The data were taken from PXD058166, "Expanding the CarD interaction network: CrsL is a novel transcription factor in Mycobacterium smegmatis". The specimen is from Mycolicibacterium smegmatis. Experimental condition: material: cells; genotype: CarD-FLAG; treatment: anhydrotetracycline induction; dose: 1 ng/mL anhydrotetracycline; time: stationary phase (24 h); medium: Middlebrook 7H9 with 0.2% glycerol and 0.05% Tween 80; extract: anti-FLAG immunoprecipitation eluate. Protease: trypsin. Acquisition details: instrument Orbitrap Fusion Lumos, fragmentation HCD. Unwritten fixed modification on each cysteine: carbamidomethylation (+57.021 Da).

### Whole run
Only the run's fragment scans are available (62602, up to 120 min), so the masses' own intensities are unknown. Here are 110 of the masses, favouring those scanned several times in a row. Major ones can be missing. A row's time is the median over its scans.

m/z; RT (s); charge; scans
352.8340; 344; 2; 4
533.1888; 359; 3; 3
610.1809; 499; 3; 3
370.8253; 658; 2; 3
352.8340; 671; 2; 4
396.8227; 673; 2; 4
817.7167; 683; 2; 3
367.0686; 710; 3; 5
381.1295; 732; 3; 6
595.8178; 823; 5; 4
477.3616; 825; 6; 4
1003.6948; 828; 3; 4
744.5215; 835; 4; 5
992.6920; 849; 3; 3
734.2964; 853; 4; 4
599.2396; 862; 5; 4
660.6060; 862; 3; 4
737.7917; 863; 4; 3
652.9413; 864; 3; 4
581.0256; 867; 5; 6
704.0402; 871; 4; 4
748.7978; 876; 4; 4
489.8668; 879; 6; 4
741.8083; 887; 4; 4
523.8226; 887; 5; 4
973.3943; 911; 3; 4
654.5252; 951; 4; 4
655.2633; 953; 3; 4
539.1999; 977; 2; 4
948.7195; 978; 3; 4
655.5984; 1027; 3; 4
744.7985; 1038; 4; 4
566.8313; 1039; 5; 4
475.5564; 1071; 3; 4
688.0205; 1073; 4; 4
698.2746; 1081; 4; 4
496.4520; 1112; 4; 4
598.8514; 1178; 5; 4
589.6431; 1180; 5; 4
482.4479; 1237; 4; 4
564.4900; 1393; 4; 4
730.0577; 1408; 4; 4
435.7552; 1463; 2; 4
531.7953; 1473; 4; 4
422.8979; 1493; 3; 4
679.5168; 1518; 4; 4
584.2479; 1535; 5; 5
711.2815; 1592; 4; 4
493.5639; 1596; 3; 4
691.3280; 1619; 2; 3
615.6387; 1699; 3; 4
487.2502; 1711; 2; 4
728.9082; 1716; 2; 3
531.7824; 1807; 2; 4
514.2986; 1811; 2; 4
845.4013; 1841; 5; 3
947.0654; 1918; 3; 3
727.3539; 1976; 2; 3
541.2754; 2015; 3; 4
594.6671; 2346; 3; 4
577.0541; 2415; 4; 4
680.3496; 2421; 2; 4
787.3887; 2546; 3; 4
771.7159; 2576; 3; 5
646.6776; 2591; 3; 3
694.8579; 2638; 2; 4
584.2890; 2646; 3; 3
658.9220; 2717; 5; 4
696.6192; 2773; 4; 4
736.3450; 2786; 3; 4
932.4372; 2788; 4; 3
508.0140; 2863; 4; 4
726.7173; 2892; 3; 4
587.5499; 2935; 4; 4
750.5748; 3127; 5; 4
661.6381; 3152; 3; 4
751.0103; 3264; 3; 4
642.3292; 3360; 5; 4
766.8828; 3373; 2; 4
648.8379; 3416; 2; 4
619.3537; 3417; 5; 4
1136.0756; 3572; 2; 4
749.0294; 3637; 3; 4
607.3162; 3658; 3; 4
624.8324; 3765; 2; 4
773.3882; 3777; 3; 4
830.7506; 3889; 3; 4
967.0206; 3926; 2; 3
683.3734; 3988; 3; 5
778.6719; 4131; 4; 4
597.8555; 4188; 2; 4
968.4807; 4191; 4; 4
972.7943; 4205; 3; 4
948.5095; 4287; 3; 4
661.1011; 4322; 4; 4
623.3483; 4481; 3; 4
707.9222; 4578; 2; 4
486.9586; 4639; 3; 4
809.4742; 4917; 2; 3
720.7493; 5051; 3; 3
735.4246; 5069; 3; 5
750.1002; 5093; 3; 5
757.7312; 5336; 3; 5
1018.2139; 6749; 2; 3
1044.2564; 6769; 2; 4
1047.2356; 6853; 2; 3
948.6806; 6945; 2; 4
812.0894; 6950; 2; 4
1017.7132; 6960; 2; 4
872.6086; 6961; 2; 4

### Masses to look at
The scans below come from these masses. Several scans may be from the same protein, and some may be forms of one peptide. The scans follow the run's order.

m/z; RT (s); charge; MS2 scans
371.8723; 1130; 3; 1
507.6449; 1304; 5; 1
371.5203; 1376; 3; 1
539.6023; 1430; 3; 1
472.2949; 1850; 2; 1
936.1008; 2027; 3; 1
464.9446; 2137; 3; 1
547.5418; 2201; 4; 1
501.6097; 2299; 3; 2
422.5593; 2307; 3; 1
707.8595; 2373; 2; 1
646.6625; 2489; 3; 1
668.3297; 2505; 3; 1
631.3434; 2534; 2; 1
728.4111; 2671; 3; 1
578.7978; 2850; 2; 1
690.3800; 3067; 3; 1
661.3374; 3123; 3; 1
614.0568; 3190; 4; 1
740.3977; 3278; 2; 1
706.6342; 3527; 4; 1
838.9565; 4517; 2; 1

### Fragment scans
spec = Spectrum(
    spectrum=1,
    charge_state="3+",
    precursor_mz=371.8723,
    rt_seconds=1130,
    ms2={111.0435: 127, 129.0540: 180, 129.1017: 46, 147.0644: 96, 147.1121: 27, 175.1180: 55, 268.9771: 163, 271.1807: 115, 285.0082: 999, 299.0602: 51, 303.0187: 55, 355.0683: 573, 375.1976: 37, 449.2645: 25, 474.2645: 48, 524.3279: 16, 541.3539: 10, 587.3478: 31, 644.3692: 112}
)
Hits:
1. TDLQDPIRR (90%)
Protein: Putative thiosulfate sulfurtransferase (MSMEG_5789, A0R4C9)
Fragment assignments: 175.1180 is y1, 541.3539 is y4, 271.1807 is y4++, 449.2645 is y7++, 524.3279 is y4-NH3

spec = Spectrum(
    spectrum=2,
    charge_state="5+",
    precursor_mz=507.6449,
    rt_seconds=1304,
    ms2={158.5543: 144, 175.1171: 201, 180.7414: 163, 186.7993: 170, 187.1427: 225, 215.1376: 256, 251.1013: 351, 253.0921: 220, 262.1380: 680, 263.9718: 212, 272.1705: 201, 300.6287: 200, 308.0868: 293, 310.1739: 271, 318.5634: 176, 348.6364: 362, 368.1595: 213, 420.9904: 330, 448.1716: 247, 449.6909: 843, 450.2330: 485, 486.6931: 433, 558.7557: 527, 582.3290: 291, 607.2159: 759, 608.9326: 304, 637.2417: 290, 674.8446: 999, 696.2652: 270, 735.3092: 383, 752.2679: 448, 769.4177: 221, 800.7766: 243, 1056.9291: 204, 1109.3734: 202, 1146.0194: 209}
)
Hits:
1. DRHDGDFETIAGCGHGAPLQKPR (60%)
Protein: Alpha/beta hydrolase fold protein (MSMEI_3980, I7FP13), if the peptide is right
Fragment assignments: 175.1171 is y1, 272.1705 is y2, 674.8446 is y13++, 450.2330 is y13+++, 696.2652 is b6, 348.6364 is b6++, 486.6931 is b8++

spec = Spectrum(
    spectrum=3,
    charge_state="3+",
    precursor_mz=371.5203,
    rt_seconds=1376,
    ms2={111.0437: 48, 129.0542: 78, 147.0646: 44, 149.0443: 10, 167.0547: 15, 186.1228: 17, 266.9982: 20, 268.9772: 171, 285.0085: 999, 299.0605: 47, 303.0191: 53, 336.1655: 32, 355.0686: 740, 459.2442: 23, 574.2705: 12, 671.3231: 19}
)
Hits:
1. NVEVPDHFR (90%)
Protein: Ribosome hibernation promoting factor (hpf, A0QTK6)
Fragment assignments: 459.2442 is y3, 574.2705 is y4, 671.3231 is y5, 336.1655 is y5++, 186.1228 is a2

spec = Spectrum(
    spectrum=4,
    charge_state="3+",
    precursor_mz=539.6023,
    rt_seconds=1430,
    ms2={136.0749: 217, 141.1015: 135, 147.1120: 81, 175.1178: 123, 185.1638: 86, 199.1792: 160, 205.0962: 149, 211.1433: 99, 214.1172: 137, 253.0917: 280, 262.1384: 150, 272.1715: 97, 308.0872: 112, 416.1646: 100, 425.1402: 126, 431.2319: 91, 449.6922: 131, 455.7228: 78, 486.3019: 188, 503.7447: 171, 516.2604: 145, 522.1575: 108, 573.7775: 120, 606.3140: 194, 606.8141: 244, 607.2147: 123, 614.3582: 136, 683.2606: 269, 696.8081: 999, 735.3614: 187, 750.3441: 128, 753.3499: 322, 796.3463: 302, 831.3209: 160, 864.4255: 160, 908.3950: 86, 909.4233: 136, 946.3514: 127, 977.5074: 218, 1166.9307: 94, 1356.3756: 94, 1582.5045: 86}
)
Hits:
1. FGSNPHIANTFQQR (99%)
Protein: Nitrilotriacetate monooxygenase component A (MSMEG_4085, A0QZM9)
Fragment assignments: 175.1178 is y1, 431.2319 is y3, 864.4255 is y7, 977.5074 is y8, 606.3140 is y10++, 735.3614 is y13++, 205.0962 is b2, 606.8141 is y10++ isotope

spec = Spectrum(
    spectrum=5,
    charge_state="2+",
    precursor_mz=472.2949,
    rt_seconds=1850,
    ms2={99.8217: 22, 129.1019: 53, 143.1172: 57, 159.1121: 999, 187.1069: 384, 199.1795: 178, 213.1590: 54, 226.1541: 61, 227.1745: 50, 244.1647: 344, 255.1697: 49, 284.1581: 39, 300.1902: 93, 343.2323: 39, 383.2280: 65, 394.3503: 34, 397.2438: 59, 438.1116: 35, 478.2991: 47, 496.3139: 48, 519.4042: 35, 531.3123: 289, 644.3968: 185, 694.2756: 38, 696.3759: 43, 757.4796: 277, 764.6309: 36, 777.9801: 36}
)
Hits:
1. SVLLSTVPK (99%)
Protein: Integral membrane indolylacetylinositol arabinosyltransferase EmbC (embC, I7FMU5)
Fragment assignments: 244.1647 is y2, 343.2323 is y3, 531.3123 is y5, 644.3968 is y6, 757.4796 is y7, 187.1069 is b2, 300.1902 is b3, 129.1019 is y1-H2O, 226.1541 is y2-H2O, 159.1121 is a2, 199.1795 is internal LL-CO, 213.1590 is internal VL, 227.1745 is internal LL

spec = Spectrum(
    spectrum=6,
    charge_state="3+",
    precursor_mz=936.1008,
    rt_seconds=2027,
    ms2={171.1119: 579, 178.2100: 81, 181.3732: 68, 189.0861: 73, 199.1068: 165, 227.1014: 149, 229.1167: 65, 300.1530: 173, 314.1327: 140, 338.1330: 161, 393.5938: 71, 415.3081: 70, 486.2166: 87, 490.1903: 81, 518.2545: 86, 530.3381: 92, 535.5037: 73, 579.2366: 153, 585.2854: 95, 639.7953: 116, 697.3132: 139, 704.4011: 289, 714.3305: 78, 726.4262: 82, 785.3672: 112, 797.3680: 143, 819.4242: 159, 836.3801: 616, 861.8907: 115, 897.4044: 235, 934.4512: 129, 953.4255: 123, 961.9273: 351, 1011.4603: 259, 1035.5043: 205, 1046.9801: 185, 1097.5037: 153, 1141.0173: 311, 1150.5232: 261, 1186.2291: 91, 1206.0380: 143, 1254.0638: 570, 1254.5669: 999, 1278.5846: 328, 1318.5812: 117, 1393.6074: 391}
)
Hits:
1. AVEPESTAVEAESLDGADTDDSSGGKLR (99%)
Protein: Transmembrane protein (MSMEG_6288, A0R5R8)
Fragment assignments: 530.3381 is y5, 704.4011 is y7, 819.4242 is y8, 934.4512 is y9, 1035.5043 is y10, 518.2545 is y10++, 1150.5232 is y11, 1278.5846 is y13, 639.7953 is y13++, 1393.6074 is y14, 697.3132 is y14++, 797.3680 is y16++, 861.8907 is y17++, 897.4044 is y18++, 961.9273 is y19++, 1011.4603 is y20++, 1046.9801 is y21++, 1097.5037 is y22++, 1141.0173 is y23++, 1254.0638 is y25++, 836.3801 is y25+++, 1318.5812 is y26++, 171.1119 is b2, 300.1530 is b3, 714.3305 is b7, 785.3672 is b8, 189.0861 is internal ST, 199.1068 is internal EP-CO, 227.1014 is internal EP, 229.1167 is internal VE, 314.1327 is internal PES, 486.2166 is internal PESTA, 585.2854 is internal PESTAV, 1254.5669 is y25++ isotope

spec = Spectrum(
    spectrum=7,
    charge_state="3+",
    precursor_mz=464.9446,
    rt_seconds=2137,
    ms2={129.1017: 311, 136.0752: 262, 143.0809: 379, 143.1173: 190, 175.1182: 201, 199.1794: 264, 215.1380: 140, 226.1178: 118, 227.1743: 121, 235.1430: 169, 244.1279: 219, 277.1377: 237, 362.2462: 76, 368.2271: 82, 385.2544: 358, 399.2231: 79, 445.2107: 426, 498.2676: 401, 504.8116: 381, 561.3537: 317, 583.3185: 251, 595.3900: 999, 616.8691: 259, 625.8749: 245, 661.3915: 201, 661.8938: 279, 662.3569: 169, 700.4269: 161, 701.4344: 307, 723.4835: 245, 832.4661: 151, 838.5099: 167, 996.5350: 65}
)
Hits:
1. AAELGLDKPIPLR (99%)
Protein: Oligopeptide-transport integral membrane protein ABC transporter OppB (MSMEI_4868, I7G6I8)
Fragment assignments: 175.1182 is y1, 385.2544 is y3, 595.3900 is y5, 723.4835 is y6, 362.2462 is y6++, 838.5099 is y7, 504.8116 is y9++, 561.3537 is y10++, 625.8749 is y11++, 661.3915 is y12++, 143.0809 is b2, 368.2271 is y3-NH3, 616.8691 is y11-H2O++, 244.1279 is a3, 399.2231 is internal LGLD, 661.8938 is y12++ isotope

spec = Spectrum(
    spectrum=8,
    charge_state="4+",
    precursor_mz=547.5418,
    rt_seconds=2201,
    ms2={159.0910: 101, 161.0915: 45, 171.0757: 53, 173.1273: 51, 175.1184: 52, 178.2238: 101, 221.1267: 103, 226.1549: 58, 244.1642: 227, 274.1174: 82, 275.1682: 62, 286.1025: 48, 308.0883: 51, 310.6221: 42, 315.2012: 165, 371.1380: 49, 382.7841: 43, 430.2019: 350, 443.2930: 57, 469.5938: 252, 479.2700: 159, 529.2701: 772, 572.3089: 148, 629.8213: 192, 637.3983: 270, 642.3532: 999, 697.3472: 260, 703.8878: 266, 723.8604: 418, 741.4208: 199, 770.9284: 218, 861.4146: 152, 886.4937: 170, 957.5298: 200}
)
Hits:
1. ARSDVLVSTDWAESNLKAPK (99%)
Protein: Putative thiosulfate sulfurtransferase (MSMEG_5789, A0R4C9)
Fragment assignments: 244.1642 is y2, 315.2012 is y3, 443.2930 is y4, 886.4937 is y8, 957.5298 is y9, 479.2700 is y9++, 572.3089 is y10++, 629.8213 is y11++, 723.8604 is y13++, 430.2019 is b4, 529.2701 is b5, 642.3532 is b6, 741.4208 is b7, 226.1549 is y2-H2O, 159.0910 is imm W

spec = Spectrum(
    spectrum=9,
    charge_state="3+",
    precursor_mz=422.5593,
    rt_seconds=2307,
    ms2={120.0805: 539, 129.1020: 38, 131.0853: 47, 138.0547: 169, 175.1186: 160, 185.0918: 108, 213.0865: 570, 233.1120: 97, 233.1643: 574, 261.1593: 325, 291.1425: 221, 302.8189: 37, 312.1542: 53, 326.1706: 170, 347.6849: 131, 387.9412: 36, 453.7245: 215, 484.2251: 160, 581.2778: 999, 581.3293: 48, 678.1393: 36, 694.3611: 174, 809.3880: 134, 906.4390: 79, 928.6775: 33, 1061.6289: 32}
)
Hits:
1. FLVPDLPGHDR (99%)
Protein: Alpha/beta hydrolase fold protein (MSMEI_3980, I7FP13)
Fragment assignments: 175.1186 is y1, 484.2251 is y4, 581.2778 is y5, 291.1425 is y5++, 694.3611 is y6, 347.6849 is y6++, 809.3880 is y7, 906.4390 is y8, 453.7245 is y8++, 302.8189 is y8+++, 261.1593 is b2, 233.1643 is a2, 185.0918 is internal PD-CO, 213.0865 is internal PD, 312.1542 is internal VPD, 326.1706 is internal PDL, 120.0805 is imm F

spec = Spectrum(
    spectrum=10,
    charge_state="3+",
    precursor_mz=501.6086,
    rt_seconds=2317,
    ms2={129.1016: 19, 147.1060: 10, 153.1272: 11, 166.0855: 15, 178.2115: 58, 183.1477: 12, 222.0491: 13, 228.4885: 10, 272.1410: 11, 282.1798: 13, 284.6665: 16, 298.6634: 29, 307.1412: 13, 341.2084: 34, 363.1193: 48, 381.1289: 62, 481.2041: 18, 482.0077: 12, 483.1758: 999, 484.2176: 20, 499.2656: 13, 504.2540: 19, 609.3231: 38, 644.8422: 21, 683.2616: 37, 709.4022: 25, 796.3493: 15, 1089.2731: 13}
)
Hits:
1. LTAPLAKNEWFGR (90%)
Protein: Alpha/beta hydrolase fold protein (MSMEI_3980, I7FP13)
Fragment assignments: 504.2540 is y8++, 609.3231 is y10++, 644.8422 is y11++

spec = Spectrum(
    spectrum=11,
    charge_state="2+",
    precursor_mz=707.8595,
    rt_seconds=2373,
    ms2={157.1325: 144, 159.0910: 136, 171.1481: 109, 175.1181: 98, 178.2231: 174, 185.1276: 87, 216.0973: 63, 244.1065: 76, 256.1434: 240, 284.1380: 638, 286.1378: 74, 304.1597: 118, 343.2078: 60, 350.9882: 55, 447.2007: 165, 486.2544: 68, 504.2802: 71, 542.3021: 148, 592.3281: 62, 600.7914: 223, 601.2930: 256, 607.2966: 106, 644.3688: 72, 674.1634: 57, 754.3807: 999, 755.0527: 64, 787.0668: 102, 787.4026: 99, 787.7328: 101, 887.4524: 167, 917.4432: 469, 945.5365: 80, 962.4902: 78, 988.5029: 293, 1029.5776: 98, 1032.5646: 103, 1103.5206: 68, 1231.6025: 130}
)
Hits:
1. LTPWYPDAQPAR (99%)
Protein: Integral membrane indolylacetylinositol arabinosyltransferase EmbC (embC, I7FMU5)
Fragment assignments: 175.1181 is y1, 343.2078 is y3, 542.3021 is y5, 754.3807 is y7, 917.4432 is y8, 1103.5206 is y9, 600.7914 is y10++, 447.2007 is internal PWY, 159.0910 is imm W, 601.2930 is y10++ isotope
Likely also present: ALGWTNEQIVER (2+), giving 185.1276 is b2, 304.1597 is y2, 644.3688 is y5, 887.4524 is y7, 988.5029 is y8, 1231.6025 is y10

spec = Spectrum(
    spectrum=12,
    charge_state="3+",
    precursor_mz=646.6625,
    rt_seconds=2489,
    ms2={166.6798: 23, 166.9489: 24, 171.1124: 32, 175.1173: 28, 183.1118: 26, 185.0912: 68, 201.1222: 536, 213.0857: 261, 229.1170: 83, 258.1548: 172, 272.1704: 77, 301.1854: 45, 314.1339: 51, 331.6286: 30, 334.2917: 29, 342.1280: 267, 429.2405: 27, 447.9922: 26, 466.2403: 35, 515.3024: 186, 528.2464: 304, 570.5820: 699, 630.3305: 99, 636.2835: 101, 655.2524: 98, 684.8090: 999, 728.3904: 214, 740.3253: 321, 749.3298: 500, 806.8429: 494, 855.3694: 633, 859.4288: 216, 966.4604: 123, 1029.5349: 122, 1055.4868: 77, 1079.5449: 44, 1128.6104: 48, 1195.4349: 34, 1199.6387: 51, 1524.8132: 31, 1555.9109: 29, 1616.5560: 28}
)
Hits:
1. AASDVTGHAVGIMADLQGPK (90%)
Protein: Pyruvate kinase (pyk, I7GAS3)
Fragment assignments: 301.1854 is y3, 429.2405 is y4, 728.3904 is y7, 859.4288 is y8, 1029.5349 is y10, 1128.6104 is y11, 1199.6387 is y12, 966.4604 is b11, 1079.5449 is b12

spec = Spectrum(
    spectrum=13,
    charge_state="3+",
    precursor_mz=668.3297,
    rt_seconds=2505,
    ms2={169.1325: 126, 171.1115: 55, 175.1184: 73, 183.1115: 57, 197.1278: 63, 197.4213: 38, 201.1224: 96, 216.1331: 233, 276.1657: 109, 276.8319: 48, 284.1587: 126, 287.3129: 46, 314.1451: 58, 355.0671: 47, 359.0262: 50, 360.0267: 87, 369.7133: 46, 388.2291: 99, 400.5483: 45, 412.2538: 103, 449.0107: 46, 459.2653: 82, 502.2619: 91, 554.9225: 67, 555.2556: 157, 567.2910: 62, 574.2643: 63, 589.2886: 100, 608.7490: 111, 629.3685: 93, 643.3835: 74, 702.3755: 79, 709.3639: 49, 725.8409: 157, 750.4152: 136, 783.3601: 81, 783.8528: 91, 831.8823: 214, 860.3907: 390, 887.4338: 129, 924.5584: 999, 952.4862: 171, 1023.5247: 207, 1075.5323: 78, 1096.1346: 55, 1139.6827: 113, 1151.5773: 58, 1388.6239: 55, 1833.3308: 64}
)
Hits:
1. IGIGPDGDFDADKLSPETR (99%)
Protein: Cell envelope protein (MSMEI_4089, I7G4J4)
Fragment assignments: 175.1184 is y1, 276.1657 is y2, 502.2619 is y4, 589.2886 is y5, 702.3755 is y6, 725.8409 is y13++, 783.3601 is y14++, 831.8823 is y15++, 860.3907 is y16++, 171.1115 is b2
Likely also present: NAQAMASVFIER (2+), giving 314.1451 is b3, 750.4152 is y6, 952.4862 is y8, 1023.5247 is y9, 1151.5773 is y10

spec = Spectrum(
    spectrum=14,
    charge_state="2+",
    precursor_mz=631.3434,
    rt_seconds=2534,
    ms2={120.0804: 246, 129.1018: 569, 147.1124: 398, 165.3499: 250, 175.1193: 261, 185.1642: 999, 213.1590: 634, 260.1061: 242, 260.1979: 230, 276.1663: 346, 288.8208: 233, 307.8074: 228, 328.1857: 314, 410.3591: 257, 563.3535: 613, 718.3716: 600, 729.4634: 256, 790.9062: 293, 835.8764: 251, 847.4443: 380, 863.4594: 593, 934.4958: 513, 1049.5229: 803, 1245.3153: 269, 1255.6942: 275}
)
Hits:
1. VLDAGGADGFVIK (99%)
Protein: Nitrilotriacetate monooxygenase component A (MSMEG_4085, A0QZM9)
Fragment assignments: 147.1124 is y1, 260.1979 is y2, 563.3535 is y5, 863.4594 is y9, 934.4958 is y10, 1049.5229 is y11, 213.1590 is b2, 328.1857 is b3, 129.1018 is y1-H2O, 185.1642 is a2, 120.0804 is imm F

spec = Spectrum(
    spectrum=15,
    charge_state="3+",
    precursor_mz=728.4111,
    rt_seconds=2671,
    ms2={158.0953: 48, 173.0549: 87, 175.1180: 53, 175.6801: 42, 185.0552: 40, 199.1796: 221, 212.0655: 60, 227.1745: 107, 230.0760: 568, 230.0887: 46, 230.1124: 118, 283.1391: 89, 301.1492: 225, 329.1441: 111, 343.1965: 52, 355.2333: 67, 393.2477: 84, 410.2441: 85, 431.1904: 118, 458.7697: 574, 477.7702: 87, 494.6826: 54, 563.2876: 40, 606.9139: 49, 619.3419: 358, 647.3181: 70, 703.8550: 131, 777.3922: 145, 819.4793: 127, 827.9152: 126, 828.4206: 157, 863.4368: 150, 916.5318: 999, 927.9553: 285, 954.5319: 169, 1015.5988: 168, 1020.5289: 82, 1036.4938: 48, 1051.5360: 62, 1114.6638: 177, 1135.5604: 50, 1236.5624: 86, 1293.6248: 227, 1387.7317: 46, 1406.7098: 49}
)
Hits:
1. IIQAVEDNSVVVPPLTHVPR (90%)
Protein: Pyruvate kinase (pyk, I7GAS3)
Fragment assignments: 175.1180 is y1, 819.4793 is y7, 410.2441 is y7++, 916.5318 is y8, 458.7697 is y8++, 1015.5988 is y9, 1114.6638 is y10, 227.1745 is b2, 355.2333 is b3, 1051.5360 is b10-H2O, 199.1796 is a2, 283.1391 is internal NSV-H2O, 301.1492 is internal NSV
Likely also present: DGGVEATFISADGTKDPEFVK (3+), giving 173.0549 is b2, 230.0760 is b3, 329.1441 is b4, 393.2477 is y3, 619.3419 is y5, 1020.5289 is y9, 1135.5604 is y10, 1293.6248 is y12, 1406.7098 is y13

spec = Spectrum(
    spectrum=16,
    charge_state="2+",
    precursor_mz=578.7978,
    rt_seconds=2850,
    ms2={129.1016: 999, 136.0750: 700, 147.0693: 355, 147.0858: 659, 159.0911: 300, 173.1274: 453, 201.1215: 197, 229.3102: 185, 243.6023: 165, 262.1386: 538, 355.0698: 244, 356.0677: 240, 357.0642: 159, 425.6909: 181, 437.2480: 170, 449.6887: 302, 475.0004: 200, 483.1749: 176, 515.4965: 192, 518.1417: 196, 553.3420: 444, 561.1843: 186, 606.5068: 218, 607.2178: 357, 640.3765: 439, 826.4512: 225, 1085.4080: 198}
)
Hits:
1. SGWWSPAPLR (90%)
Protein: Integral membrane indolylacetylinositol arabinosyltransferase EmbC (embC, I7FMU5)
Fragment assignments: 553.3420 is y5, 640.3765 is y6, 826.4512 is y7, 159.0911 is imm W

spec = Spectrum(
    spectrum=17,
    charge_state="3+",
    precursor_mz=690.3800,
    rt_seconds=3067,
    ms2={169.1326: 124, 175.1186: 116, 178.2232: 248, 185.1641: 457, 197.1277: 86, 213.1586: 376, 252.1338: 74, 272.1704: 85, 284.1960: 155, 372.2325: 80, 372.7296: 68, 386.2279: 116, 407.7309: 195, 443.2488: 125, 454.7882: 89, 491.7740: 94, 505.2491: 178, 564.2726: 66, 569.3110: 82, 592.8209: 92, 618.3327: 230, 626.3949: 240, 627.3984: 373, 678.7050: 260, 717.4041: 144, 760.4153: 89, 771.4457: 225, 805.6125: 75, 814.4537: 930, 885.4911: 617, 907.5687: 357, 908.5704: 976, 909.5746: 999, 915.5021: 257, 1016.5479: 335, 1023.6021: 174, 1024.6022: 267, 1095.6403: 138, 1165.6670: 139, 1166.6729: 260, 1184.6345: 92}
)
Hits:
1. ARLPYGLNPATTPVLGSWR (99%)
Protein: Integral membrane indolylacetylinositol arabinosyltransferase EmbC (embC, I7FMU5)
Fragment assignments: 175.1186 is y1, 505.2491 is y4, 618.3327 is y5, 717.4041 is y6, 814.4537 is y7, 407.7309 is y7++, 915.5021 is y8, 1016.5479 is y9, 1184.6345 is y11, 592.8209 is y11++, 771.4457 is b7, 386.2279 is b7++, 885.4911 is b8, 443.2488 is b8++, 491.7740 is b9++

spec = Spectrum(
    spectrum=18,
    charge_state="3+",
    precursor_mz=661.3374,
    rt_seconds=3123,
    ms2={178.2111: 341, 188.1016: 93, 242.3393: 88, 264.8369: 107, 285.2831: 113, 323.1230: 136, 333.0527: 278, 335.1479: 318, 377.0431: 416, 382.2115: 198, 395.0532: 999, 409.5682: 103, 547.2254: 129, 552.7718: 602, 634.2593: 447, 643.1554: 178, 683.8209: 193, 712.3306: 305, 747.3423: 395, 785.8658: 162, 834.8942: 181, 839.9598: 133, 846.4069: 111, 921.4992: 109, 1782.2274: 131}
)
Hits:
1. NTPVVSAPLEQVLSPDCR (90%)
Protein: Integral membrane indolylacetylinositol arabinosyltransferase EmbC (embC, I7FMU5)
Fragment assignments: 335.1479 is y2, 547.2254 is y4, 634.2593 is y5, 747.3423 is y6, 846.4069 is y7, 188.1016 is a2

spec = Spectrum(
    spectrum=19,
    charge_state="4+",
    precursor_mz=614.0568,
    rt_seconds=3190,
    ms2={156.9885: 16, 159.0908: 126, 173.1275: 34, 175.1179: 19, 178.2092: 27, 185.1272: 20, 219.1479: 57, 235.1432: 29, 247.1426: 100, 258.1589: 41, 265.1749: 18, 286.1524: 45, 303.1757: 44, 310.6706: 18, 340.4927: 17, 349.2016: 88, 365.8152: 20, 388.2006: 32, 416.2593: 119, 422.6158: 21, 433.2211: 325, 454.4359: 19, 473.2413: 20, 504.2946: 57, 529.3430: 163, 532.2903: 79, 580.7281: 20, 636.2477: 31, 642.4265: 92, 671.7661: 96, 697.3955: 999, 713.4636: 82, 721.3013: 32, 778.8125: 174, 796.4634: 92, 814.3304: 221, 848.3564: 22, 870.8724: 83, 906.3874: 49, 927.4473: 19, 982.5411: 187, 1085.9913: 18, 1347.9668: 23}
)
Hits:
1. SAHTDYESHDQAVDALALILQR (99%)
Protein: Alpha/beta hydrolase fold protein (MSMEI_3980, I7FP13)
Fragment assignments: 175.1179 is y1, 303.1757 is y2, 416.2593 is y3, 529.3430 is y4, 265.1749 is y4++, 642.4265 is y5, 713.4636 is y6, 636.2477 is b11++, 671.7661 is b12++, 721.3013 is b13++, 778.8125 is b14++, 814.3304 is b15++, 870.8724 is b16++, 906.3874 is b17++, 286.1524 is y2-NH3
Likely also present: VFWVPGGLPTR (2+), giving 247.1426 is b2, 433.2211 is b3, 532.2903 is b4, 697.3955 is y7, 796.4634 is y8, 982.5411 is y9

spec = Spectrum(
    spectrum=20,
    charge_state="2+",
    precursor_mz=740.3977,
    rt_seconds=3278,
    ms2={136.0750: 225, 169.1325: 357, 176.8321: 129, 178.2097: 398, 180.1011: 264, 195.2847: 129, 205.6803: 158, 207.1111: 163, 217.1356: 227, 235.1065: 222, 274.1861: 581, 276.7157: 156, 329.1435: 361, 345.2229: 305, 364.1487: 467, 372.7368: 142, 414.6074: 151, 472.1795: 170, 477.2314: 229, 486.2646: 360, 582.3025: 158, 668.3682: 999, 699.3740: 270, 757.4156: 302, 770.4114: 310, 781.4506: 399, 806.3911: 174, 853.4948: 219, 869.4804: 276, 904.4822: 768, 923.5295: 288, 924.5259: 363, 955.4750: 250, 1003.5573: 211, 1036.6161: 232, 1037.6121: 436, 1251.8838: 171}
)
Hits:
1. YAELVFTAVPDVR (99%)
Protein: Nitrilotriacetate monooxygenase component A (MSMEG_4085, A0QZM9)
Fragment assignments: 274.1861 is y2, 486.2646 is y4, 757.4156 is y7, 904.4822 is y8, 1003.5573 is y9, 235.1065 is b2, 364.1487 is b3, 477.2314 is b4, 207.1111 is a2, 136.0750 is imm Y
Likely also present: VNDILAALPAPERV (2+), giving 329.1435 is b3, 668.3682 is y6, 781.4506 is y7, 923.5295 is y9, 1036.6161 is y10

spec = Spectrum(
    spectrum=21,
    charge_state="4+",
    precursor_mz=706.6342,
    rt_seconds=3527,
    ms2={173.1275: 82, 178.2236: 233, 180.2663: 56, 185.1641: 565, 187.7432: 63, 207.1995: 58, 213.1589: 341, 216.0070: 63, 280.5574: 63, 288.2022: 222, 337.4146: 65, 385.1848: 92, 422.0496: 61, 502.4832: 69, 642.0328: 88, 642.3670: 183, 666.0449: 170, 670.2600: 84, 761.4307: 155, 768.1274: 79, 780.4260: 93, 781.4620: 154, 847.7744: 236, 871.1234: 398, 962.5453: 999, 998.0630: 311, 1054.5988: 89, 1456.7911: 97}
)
Hits:
1. LVASDDDLAPQHWIALTPPRIPELR (90%)
Protein: Integral membrane indolylacetylinositol arabinosyltransferase EmbC (embC, I7FMU5)
Fragment assignments: 288.2022 is y2, 781.4620 is y13++, 962.5453 is y16++, 642.0328 is y16+++, 998.0630 is y17++, 1054.5988 is y18++, 871.1234 is y23+++, 213.1589 is b2, 185.1641 is a2, 642.3670 is y16+++ isotope

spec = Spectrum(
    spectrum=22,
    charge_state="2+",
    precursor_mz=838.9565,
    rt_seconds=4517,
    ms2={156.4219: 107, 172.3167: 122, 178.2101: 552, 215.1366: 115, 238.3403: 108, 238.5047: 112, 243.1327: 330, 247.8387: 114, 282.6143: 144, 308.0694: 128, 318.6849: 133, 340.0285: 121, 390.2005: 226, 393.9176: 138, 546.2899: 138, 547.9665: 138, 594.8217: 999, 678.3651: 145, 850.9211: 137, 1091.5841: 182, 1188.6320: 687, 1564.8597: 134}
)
Hits:
1. ELFVPPALFPDYLR (90%)
Protein: Alpha/beta hydrolase fold protein (MSMEI_3980, I7FP13)
Fragment assignments: 1091.5841 is y9, 546.2899 is y9++, 1188.6320 is y10, 594.8217 is y10++, 243.1327 is b2, 390.2005 is b3, 215.1366 is a2

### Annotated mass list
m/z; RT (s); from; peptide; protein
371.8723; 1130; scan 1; TDLQDPIRR; MSMEG_5789
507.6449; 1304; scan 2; DRHDGDFETIAGCGHGAPLQKPR (uncertain); Alpha/beta hydrolase fold protein (I7FP13), if the peptide is right
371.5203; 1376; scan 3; NVEVPDHFR; hpf
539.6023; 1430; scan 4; FGSNPHIANTFQQR; Nitrilotriacetate monooxygenase component A (A0QZM9)
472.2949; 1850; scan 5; SVLLSTVPK; embC
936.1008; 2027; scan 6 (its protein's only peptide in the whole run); AVEPESTAVEAESLDGADTDDSSGGKLR; Transmembrane protein (A0R5R8) (rests on one peptide)
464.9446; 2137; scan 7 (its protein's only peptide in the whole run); AAELGLDKPIPLR; Oligopeptide-transport integral membrane protein ABC transporter OppB (I7G6I8) (rests on one peptide)
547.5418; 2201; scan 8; ARSDVLVSTDWAESNLKAPK; MSMEG_5789
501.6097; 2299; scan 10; LTAPLAKNEWFGR; Alpha/beta hydrolase fold protein (I7FP13)
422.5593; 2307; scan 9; FLVPDLPGHDR; Alpha/beta hydrolase fold protein (I7FP13)
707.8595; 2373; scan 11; LTPWYPDAQPAR; embC
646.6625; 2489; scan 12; AASDVTGHAVGIMADLQGPK; pyk
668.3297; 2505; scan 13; IGIGPDGDFDADKLSPETR; Cell envelope protein (I7G4J4)
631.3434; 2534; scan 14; VLDAGGADGFVIK; Nitrilotriacetate monooxygenase component A (A0QZM9)
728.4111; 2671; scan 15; IIQAVEDNSVVVPPLTHVPR; pyk
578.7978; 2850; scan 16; SGWWSPAPLR; embC
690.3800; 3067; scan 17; ARLPYGLNPATTPVLGSWR; embC
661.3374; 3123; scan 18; NTPVVSAPLEQVLSPDCR; embC
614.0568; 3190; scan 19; SAHTDYESHDQAVDALALILQR; Alpha/beta hydrolase fold protein (I7FP13)
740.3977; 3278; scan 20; YAELVFTAVPDVR; Nitrilotriacetate monooxygenase component A (A0QZM9)
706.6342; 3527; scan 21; LVASDDDLAPQHWIALTPPRIPELR; embC
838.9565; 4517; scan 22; ELFVPPALFPDYLR; Alpha/beta hydrolase fold protein (I7FP13)

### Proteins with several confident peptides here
- Scans 1 and 8: 2 peptides of Putative thiosulfate sulfurtransferase (MSMEG_5789, A0R4C9). These scans cover residues 2-21 and 49-57 of its 277 residues.
- Scans 4, 14 and 20: 3 peptides of Nitrilotriacetate monooxygenase component A (MSMEG_4085, A0QZM9). These scans cover residues 198-210, 350-362 and 400-413 of its 427 residues.
- Scans 5, 11, 16, 17, 18 and 21: 6 peptides of Integral membrane indolylacetylinositol arabinosyltransferase EmbC (embC, I7FMU5). These scans cover residues 89-97, 122-139, 819-837, 925-949, 1043-1054 and 1063-1072 of its 1074 residues.
- Scans 9, 10, 19 and 22: 4 peptides of Alpha/beta hydrolase fold protein (MSMEI_3980, I7FP13). These scans cover residues 51-83, 137-149 and 154-167 of its 255 residues. Scan 2 may belong here too.
- Scans 12 and 15: 2 peptides of Pyruvate kinase (pyk, I7GAS3). These scans cover residues 53-72 and 329-348 of its 472 residues.